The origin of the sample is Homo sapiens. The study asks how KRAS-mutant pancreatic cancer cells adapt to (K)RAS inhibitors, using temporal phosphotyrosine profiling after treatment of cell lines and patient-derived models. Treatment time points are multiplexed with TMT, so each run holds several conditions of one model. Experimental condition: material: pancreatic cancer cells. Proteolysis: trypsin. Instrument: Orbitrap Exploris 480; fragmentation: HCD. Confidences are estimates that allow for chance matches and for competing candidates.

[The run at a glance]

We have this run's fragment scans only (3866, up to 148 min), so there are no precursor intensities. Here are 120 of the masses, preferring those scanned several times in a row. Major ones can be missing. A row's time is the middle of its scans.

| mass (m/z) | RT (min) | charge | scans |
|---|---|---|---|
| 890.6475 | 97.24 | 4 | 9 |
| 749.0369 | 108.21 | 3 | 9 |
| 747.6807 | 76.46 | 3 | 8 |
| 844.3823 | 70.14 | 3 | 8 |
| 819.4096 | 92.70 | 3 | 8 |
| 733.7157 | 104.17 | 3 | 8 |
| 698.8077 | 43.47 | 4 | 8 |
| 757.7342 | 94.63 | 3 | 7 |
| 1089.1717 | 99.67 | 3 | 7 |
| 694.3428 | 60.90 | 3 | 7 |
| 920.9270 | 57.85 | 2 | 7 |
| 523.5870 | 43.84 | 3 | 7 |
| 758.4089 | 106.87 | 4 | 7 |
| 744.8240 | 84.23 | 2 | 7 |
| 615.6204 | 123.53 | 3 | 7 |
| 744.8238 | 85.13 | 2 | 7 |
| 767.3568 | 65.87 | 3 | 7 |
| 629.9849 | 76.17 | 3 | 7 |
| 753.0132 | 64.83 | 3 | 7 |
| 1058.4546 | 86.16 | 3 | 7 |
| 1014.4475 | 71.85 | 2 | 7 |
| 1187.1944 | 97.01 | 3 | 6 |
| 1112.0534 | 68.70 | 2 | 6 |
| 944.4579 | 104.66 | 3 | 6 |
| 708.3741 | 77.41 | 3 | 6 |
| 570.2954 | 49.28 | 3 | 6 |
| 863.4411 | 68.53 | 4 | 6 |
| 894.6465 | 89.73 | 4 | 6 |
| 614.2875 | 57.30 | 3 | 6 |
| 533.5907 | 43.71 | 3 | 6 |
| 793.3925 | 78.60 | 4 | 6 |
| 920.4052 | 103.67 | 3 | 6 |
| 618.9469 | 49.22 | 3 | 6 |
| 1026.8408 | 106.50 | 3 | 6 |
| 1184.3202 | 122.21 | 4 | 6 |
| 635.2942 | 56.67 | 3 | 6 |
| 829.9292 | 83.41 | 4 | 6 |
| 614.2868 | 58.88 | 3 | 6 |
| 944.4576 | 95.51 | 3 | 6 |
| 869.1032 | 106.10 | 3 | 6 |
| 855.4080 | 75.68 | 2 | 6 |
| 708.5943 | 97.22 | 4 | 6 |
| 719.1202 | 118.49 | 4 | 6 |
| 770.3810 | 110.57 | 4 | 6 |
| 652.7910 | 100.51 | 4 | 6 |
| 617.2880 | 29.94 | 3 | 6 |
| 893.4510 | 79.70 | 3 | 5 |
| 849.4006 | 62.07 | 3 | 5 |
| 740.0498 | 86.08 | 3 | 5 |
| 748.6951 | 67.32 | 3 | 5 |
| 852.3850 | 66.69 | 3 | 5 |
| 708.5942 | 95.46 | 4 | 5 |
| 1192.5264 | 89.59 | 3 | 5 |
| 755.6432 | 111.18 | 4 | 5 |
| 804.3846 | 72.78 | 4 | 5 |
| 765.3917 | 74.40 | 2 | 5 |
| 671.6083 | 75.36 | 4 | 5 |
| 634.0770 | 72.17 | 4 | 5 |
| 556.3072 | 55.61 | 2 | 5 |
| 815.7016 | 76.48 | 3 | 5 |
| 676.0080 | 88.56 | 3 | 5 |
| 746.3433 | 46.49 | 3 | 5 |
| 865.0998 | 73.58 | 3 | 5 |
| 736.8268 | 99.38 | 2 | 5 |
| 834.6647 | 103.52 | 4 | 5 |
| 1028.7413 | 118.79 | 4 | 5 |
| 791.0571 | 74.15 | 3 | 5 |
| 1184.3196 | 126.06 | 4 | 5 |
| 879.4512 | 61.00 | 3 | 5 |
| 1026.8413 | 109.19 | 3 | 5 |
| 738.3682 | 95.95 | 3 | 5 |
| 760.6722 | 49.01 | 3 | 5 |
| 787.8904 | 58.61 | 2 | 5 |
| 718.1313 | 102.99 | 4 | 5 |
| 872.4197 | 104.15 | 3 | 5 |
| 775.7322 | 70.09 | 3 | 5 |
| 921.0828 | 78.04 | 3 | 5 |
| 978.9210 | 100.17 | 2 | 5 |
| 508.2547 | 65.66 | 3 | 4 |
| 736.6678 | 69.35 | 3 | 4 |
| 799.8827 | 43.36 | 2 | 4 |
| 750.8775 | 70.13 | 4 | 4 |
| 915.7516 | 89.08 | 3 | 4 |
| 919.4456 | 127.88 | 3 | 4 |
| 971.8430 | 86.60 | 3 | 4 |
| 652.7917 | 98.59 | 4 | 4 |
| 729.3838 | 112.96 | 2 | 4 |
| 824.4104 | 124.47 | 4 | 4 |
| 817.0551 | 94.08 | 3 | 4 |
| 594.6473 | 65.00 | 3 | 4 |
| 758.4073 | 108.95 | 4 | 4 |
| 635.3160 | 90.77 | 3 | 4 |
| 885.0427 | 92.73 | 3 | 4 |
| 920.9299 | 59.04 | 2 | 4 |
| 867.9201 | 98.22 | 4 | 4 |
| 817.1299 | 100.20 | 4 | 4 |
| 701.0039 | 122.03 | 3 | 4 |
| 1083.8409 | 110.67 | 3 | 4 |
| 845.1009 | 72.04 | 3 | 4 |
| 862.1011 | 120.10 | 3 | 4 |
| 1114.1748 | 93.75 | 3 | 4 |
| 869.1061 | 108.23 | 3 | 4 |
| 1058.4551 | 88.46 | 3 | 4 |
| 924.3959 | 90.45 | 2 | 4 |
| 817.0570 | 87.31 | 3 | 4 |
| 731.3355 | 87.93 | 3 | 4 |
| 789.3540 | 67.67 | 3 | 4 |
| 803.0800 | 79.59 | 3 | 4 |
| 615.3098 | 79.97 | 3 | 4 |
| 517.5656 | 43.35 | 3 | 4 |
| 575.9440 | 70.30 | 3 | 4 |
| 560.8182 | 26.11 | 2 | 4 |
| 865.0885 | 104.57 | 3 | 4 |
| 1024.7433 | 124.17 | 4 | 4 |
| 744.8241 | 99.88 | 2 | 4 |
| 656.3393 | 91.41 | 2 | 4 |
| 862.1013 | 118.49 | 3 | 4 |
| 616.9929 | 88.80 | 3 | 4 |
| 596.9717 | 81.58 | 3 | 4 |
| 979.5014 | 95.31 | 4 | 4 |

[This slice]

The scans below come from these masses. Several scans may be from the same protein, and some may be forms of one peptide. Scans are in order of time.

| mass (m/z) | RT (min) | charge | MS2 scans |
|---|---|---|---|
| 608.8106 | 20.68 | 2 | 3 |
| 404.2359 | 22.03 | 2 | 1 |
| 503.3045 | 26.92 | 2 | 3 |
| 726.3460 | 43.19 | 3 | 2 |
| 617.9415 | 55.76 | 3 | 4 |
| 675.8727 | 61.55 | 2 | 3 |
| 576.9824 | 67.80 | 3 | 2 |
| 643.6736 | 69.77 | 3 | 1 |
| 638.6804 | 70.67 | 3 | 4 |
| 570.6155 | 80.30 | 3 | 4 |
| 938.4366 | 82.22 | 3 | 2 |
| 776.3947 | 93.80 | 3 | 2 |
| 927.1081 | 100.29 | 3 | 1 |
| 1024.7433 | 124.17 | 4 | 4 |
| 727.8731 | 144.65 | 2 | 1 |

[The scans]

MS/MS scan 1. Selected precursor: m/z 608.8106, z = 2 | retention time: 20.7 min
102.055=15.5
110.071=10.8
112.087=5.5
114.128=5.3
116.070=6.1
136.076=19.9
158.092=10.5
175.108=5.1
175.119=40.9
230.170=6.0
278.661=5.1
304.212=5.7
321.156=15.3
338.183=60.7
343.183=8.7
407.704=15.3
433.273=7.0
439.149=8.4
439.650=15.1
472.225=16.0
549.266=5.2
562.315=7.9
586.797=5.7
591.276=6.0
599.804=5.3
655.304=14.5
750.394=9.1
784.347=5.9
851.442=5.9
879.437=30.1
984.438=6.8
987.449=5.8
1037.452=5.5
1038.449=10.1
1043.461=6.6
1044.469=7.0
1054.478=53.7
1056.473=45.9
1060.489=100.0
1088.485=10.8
Ions assigned: immonium E at 102.055 | immonium R-NH3 at 112.087 | immonium Y at 136.076 | y1-NH3 at 158.092 | y1 at 175.119 | y2-NH3 at 321.156 | y2 at 338.183 | b1 at 433.273 | b2 at 562.315 | prec-H2O++ at 599.804 | y5 at 655.304 | b4 at 750.394 | y6 at 784.347 | a5 at 851.442 | b5 at 879.437
Shortlist:
1. [TMTpro]-QESTEYR (very high, 99%)

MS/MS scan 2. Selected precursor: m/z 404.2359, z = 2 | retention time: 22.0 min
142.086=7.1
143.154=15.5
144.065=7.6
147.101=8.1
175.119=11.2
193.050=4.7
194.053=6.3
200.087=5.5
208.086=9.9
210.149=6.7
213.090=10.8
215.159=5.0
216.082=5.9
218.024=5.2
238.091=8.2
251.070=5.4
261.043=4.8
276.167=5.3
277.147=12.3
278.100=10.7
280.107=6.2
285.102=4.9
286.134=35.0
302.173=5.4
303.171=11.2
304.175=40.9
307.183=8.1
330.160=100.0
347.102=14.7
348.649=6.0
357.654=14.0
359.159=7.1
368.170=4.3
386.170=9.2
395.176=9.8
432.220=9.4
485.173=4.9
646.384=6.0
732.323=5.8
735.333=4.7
Ions assigned: -
Shortlist: unknown

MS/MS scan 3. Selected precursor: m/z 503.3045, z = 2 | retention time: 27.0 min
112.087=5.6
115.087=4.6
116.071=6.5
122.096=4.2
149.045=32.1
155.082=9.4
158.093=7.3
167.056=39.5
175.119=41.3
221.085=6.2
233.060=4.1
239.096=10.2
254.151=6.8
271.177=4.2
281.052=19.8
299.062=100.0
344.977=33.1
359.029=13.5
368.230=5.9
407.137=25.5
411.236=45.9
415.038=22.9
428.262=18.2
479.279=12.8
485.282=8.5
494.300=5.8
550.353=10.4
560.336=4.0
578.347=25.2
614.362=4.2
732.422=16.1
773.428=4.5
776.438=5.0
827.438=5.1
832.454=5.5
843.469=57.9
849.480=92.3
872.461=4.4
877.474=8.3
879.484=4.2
Ions assigned: immonium R-NH3 at 112.087 | y1-NH3 at 158.093 | y1 at 175.119 | internal VPG at 254.151 | y4-NH3 at 411.236 | y4 at 428.262 | b2 at 479.279 | prec-H2O++ at 494.300 | a3 at 550.353 | b3-H2O at 560.336 | b3 at 578.347 | y6 at 614.362 | b5 at 732.422
Shortlist:
1. [TMTpro]-SSVPGVR (moderate, 80%)

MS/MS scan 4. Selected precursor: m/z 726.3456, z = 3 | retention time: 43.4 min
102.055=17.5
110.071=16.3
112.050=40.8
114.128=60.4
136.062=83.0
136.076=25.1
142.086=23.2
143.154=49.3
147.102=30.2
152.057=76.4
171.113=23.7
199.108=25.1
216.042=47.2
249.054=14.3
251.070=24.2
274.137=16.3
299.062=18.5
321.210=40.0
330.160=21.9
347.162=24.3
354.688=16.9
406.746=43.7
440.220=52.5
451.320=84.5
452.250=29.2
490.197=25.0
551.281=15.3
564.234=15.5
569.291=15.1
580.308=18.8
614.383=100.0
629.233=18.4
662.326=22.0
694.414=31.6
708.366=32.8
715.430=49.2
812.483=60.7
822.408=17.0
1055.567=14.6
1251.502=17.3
Ions assigned: immonium E at 102.055 | immonium Y at 136.076 | immonium Y(ph) at 216.042 | y4++ at 406.746 | y1 at 451.320 | b1 at 452.250 | b2 at 580.308 | y2 at 614.383 | b3 at 708.366 | y3 at 715.430 | y4 at 812.483 | b4 at 822.408 | y6 at 1055.567 | b7 at 1251.502
Shortlist:
1. [TMTpro]-M[Oxidation]QQNGY[Phospho]ENPTYK[TMTpro] (very high, 99%)

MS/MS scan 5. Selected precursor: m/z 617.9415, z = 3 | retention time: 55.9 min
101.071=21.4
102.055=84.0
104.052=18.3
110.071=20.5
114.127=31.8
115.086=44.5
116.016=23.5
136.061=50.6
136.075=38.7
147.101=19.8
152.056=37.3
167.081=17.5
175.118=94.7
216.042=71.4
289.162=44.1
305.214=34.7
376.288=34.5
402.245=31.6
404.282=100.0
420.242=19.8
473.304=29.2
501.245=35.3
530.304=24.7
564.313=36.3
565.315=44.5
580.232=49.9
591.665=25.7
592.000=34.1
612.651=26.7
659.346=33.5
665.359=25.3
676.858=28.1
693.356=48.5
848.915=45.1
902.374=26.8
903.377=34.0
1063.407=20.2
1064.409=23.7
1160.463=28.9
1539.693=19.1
Ions assigned: immonium Q at 101.071 | immonium E at 102.055 | immonium Y at 136.075 | y1 at 175.118 | immonium Y(ph) at 216.042 | y2 at 289.162 | tag ion at 305.214 | a1 at 376.288 | y3 at 402.245 | b1 at 404.282 | y4 at 530.304 | b2 at 564.313 | y8++ at 580.232 | y5 at 659.346 | a3 at 665.359 | b3 at 693.356 | y6 at 902.374
Shortlist:
1. [TMTpro]-VC[Carbamidomethyl]EPC[Carbamidomethyl]Y[Phospho]EQLNR (very high, 99%)

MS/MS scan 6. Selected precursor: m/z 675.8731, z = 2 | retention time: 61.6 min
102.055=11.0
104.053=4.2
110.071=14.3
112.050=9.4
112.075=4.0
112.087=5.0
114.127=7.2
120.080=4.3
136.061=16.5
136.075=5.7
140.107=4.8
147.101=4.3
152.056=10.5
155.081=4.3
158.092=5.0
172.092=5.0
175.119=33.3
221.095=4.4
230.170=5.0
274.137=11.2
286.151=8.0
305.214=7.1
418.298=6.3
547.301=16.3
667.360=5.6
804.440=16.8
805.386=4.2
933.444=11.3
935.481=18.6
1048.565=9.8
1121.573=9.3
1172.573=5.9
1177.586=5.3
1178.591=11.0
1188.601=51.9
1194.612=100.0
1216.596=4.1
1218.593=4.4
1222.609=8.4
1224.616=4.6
Ions assigned: immonium E at 102.055 | immonium M at 104.053 | immonium R-NH3 at 112.087 | y1-NH3 at 158.092 | y1 at 175.119 | y2-NH3 at 286.151 | tag ion at 305.214 | b1 at 418.298 | y4 at 547.301 | prec-NH3++ at 667.360 | b4 at 804.440 | y6 at 805.386 | y7 at 933.444 | b5 at 935.481 | b6 at 1048.565
Shortlist:
1. [TMTpro]-LQEEMLQR (very high, 99%)

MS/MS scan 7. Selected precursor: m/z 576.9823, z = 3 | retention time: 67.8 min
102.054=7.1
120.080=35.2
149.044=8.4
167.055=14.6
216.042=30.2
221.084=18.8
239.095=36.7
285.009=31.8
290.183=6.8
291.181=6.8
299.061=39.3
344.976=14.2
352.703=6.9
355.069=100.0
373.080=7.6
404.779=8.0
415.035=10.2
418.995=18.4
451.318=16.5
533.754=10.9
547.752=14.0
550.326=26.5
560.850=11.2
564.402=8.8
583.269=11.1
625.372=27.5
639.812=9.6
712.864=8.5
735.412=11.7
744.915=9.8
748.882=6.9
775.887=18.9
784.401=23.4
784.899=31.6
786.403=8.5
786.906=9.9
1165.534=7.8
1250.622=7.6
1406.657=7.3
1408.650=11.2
Ions assigned: immonium E at 102.054 | immonium F at 120.080 | immonium Y(ph) at 216.042 | b4++ at 352.703 | y1 at 451.318 | b6++ at 547.752 | y2 at 564.402 | b7++ at 583.269 | b8++ at 639.812 | b7 at 1165.534
Shortlist:
1. [TMTpro]-GRGEY[Phospho]FAIK[TMTpro] (very high, 99%)

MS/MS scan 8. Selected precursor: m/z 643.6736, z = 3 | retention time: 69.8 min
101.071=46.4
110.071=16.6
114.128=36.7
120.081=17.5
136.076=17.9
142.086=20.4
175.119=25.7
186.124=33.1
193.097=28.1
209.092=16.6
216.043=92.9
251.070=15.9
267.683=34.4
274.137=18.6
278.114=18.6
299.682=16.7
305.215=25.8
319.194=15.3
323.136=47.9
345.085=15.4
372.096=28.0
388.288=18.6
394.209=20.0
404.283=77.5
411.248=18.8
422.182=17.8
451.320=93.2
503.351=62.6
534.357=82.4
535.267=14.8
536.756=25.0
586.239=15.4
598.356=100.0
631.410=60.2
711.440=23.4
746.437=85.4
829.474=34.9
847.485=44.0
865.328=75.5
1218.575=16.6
Ions assigned: immonium Q at 101.071 | immonium Y at 136.076 | immonium Y(ph) at 216.043 | y2-CH4SO++ at 267.683 | y2++ at 299.682 | tag ion at 305.215 | internal TY[Phospho] at 345.085 | internal Y[Phospho]Q at 372.096 | b1 at 404.283 | y1 at 451.320 | b2 at 503.351 | y2-CH4SO at 534.357 | y2 at 598.356 | b3 at 631.410 | y3 at 711.440 | b4 at 746.437 | b5-H2O at 829.474 | b5 at 847.485 | b7 at 1218.575
Shortlist:
1. [TMTpro]-VVQDTY[Phospho]QIM[Oxidation]K[TMTpro] (very high, 99%)

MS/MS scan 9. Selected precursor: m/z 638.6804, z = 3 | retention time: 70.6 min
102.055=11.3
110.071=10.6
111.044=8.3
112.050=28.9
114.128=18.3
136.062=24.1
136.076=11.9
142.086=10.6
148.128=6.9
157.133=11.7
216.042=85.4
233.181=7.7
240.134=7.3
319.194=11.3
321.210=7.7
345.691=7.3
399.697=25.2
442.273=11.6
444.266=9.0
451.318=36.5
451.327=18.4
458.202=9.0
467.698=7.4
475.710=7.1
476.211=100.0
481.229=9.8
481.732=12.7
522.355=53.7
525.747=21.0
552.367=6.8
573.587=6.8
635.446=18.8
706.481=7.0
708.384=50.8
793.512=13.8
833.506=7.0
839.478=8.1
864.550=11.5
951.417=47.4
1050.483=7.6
Ions assigned: immonium Y at 136.076 | immonium Y(ph) at 216.042 | y1 at 451.318 | y2 at 522.355 | y3 at 635.446 | y4 at 706.481 | b4 at 708.384 | y5 at 793.512 | y6 at 864.550 | b5 at 951.417 | b6 at 1050.483
Shortlist:
1. [TMTpro]-TSSQY[Phospho]VASAIAK[TMTpro] (very high, 99%)

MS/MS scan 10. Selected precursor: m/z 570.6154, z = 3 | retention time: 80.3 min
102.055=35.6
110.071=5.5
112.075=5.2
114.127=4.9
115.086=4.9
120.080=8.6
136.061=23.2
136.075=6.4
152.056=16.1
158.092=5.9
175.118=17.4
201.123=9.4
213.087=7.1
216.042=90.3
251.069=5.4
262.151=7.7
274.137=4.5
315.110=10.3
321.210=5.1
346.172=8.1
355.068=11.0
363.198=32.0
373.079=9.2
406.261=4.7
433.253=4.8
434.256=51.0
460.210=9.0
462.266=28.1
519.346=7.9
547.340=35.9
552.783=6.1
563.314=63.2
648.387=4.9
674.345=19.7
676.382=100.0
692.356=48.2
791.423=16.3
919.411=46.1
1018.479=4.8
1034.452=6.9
Ions assigned: immonium E at 102.055 | immonium Y at 136.075 | y1-NH3 at 158.092 | y1 at 175.118 | internal TV at 201.123 | immonium Y(ph) at 216.042 | y2 at 262.151 | y3-NH3 at 346.172 | internal EY[Phospho]-H2O at 355.068 | y3 at 363.198 | internal EY[Phospho] at 373.079 | a1 at 406.261 | b1 at 434.256 | y4 at 462.266 | a2 at 519.346 | b2 at 547.340 | y5 at 563.314 | a3 at 648.387 | y6-H2O at 674.345 | b3 at 676.382 | y6 at 692.356 | y7 at 791.423 | b4 at 919.411 | b5 at 1018.479 | y8 at 1034.452
Shortlist:
1. [TMTpro]-EIEY[Phospho]VETVTSR (very high, 99%)

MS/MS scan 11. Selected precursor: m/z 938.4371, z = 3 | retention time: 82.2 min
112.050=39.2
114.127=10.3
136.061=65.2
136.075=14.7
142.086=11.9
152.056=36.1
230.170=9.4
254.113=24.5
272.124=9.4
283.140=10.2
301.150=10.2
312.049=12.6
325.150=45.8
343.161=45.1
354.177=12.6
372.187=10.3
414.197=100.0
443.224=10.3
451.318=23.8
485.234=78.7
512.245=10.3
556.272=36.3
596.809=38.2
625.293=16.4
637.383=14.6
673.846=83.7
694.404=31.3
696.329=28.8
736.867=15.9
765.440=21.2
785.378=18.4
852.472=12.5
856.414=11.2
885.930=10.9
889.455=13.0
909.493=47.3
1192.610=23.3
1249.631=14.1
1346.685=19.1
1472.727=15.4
Ions assigned: b3-H2O at 254.113 | b3 at 272.124 | internal ASAA at 301.150 | b4-H2O at 325.150 | b4 at 343.161 | b5 at 414.197 | y1 at 451.318 | b6 at 485.234 | b7 at 556.272 | y10++ at 596.809 | b8-H2O at 625.293 | y3 at 637.383 | y12++ at 673.846 | y4 at 694.404 | b9-H2O at 696.329 | y14-H3PO4++ at 736.867 | y5 at 765.440 | b10 at 785.378 | y6 at 852.472 | b11 at 856.414 | y7 at 909.493 | y10 at 1192.610 | y11 at 1249.631 | y12 at 1346.685 | y14-H3PO4 at 1472.727
Shortlist:
1. [Acetyl]-AASAAAASAAAASAASGS[Phospho]PGPGEGSAGGEK[TMTpro] (moderate, 80%)
2. [Acetyl]-AASAAAASAAAAS[Phospho]AASGSPGPGEGSAGGEK[TMTpro] (very low, 10%)
3. [Acetyl]-AASAAAASAAAASAAS[Phospho]GSPGPGEGSAGGEK[TMTpro] (very low, 5%)
Same sequence; the site is what is uncertain.

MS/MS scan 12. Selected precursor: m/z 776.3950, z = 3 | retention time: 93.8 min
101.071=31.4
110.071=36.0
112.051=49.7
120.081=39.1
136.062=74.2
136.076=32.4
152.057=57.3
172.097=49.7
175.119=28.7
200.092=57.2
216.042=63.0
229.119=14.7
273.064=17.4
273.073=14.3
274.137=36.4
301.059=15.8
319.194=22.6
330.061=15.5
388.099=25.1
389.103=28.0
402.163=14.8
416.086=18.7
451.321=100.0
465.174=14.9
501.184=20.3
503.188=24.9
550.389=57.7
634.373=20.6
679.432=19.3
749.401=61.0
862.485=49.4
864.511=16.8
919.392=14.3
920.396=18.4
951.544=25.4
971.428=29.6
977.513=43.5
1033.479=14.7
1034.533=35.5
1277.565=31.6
Ions assigned: immonium Q at 101.071 | immonium Y at 136.076 | immonium Y(ph) at 216.042 | internal SGQE at 402.163 | internal DGY[Phospho] at 416.086 | y1 at 451.321 | y2 at 550.389 | b3 at 634.373 | y3 at 679.432 | b4 at 749.401 | b5 at 862.485 | y5 at 864.511 | y6 at 951.544 | b6 at 977.513 | b7 at 1034.533 | b8 at 1277.565
Shortlist:
1. [TMTpro]-TDLDLDGY[Phospho]VSGQEVK[TMTpro] (very high, 99%)

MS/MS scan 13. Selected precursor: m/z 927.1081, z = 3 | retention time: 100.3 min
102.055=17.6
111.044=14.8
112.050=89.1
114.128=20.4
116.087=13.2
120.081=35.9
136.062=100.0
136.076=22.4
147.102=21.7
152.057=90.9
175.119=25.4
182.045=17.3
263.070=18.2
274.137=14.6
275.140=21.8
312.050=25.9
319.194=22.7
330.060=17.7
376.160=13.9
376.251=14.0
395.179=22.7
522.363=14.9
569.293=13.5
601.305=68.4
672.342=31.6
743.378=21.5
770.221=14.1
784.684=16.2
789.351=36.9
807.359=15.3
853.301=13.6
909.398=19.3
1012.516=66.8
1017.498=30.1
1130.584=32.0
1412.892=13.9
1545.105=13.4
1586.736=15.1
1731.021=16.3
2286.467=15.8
Ions assigned: immonium F at 120.081 | immonium Y at 136.076 | y1 at 175.119 | internal FNN at 376.160 | b1 at 376.251 | y5 at 601.305 | y6 at 672.342 | y7 at 743.378 | b4-H2O at 789.351 | b4 at 807.359 | y10 at 1012.516 | b6 at 1017.498 | b7 at 1130.584
Shortlist:
1. [TMTpro]-AY[Phospho]TSPLIDM[Oxidation]FNNPATAAPNSQR (high, 90%)

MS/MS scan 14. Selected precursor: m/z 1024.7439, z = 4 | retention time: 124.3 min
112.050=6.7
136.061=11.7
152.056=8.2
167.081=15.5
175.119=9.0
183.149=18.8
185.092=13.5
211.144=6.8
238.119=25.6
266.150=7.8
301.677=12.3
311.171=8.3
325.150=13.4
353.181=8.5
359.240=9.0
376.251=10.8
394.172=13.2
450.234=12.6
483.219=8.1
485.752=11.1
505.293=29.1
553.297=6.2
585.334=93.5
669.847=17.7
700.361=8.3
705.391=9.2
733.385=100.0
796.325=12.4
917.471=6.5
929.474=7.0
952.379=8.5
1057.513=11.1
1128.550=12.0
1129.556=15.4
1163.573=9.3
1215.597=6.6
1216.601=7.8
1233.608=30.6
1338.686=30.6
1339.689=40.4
Ions assigned: internal PS-H2O at 167.081 | y1 at 175.119 | internal PL-CO at 183.149 | internal PS at 185.092 | internal PL at 211.144 | internal APP at 266.150 | internal PVN at 311.171 | internal SAPP at 353.181 | y3 at 359.240 | b1 at 376.251 | b2 at 505.293 | internal PPASSL at 553.297 | y5 at 585.334 | y12++ at 669.847 | y6 at 700.361 | a4 at 705.391 | b4 at 733.385 | b6 at 917.471 | y9 at 1057.513 | y10 at 1128.550 | y10 iso1 at 1129.556 | b10-H2O at 1215.597 | b10-H2O iso1 at 1216.601 | b10 at 1233.608 | y12 at 1338.686 | y12 iso1 at 1339.689
Shortlist:
1. [TMTpro]-AEPMPSASSAPPASSLY[Phospho]SSPVNSSAPLAEDIDPELAR (low, 55%)
2. [TMTpro]-AEPMPSASSAPPASSLYSS[Phospho]PVNSSAPLAEDIDPELAR (very low, 15%)
Same sequence; the site is what is uncertain.

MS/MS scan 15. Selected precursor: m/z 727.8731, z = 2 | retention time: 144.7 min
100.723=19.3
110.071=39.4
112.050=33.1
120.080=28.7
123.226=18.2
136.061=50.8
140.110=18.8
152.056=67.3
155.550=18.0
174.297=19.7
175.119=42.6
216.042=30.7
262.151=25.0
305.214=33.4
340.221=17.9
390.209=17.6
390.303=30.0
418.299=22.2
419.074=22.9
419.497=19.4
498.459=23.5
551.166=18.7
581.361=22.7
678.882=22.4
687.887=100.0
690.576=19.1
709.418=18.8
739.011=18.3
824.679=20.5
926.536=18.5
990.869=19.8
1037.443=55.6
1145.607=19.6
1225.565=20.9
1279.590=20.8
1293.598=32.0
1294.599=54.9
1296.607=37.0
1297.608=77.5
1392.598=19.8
Ions assigned: y1 at 175.119 | immonium Y(ph) at 216.042 | y2 at 262.151 | tag ion at 305.214 | y3 at 390.209 | a1 at 390.303 | b1 at 418.299 | b2 at 581.361 | prec-H3PO4++ at 678.882 | b3 at 709.418 | y7 at 1037.443
Shortlist:
1. [TMTpro]-IYQY[Phospho]IQSR (very high, 99%)

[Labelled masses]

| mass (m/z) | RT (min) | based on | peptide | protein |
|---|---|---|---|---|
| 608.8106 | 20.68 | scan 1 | [TMTpro]-QESTEYR | VIM |
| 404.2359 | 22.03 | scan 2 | unlabelled | - |
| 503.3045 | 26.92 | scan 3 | [TMTpro]-SSVPGVR (uncertain) | VIM, if the peptide is right |
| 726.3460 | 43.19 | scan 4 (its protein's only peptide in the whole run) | [TMTpro]-M[Oxidation]QQNGY[Phospho]ENPTYK[TMTpro] | APP (rests on one peptide) |
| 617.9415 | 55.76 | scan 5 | [TMTpro]-VC[Carbamidomethyl]EPC[Carbamidomethyl]Y[Phospho]EQLNR | HGS |
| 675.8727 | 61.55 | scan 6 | [TMTpro]-LQEEMLQR | VIM |
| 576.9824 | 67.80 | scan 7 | [TMTpro]-GRGEY[Phospho]FAIK[TMTpro] | PRKCD |
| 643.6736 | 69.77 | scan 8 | [TMTpro]-VVQDTY[Phospho]QIM[Oxidation]K[TMTpro] | HGS |
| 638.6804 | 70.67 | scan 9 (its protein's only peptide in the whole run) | [TMTpro]-TSSQY[Phospho]VASAIAK[TMTpro] | COBL (rests on one peptide) |
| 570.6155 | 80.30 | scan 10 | [TMTpro]-EIEY[Phospho]VETVTSR | BAIAP2L1 |
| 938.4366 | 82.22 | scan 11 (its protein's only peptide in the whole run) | [Acetyl]-AASAAAASAAAASAASGS[Phospho]PGPGEGSAGGEK[TMTpro] (site uncertain) | TRIM28 (rests on one peptide) |
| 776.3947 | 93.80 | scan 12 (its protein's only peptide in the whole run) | [TMTpro]-TDLDLDGY[Phospho]VSGQEVK[TMTpro] | EPS15L1 (rests on one peptide) |
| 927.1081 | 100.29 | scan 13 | [TMTpro]-AY[Phospho]TSPLIDM[Oxidation]FNNPATAAPNSQR | BAIAP2L1 |
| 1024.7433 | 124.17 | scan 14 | [TMTpro]-AEPMPSASSAPPASSLY[Phospho]SSPVNSSAPLAEDIDPELAR (uncertain) | HGS, if the peptide is right |
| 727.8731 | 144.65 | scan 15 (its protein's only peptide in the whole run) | [TMTpro]-IYQY[Phospho]IQSR | DYRK1A (or a close relative) (rests on one peptide) |

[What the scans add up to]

- Scans 1 and 6: 2 peptides of Vimentin (VIM, P08670). These scans cover residues 189-196 and 314-320 of its 466 residues. Scan 3 may belong here too.
- Scans 5 and 8: 2 peptides of Hepatocyte growth factor-regulated tyrosine kinase substrate (HGS, O14964). These scans cover residues 127-136 and 211-221 of its 777 residues. Scan 14 may belong here too.
- Scans 10 and 13: 2 peptides of BAR/IMD domain-containing adapter protein 2-like 1 (BAIAP2L1, Q9UHR4). These scans cover residues 160-170 and 292-313 of its 511 residues.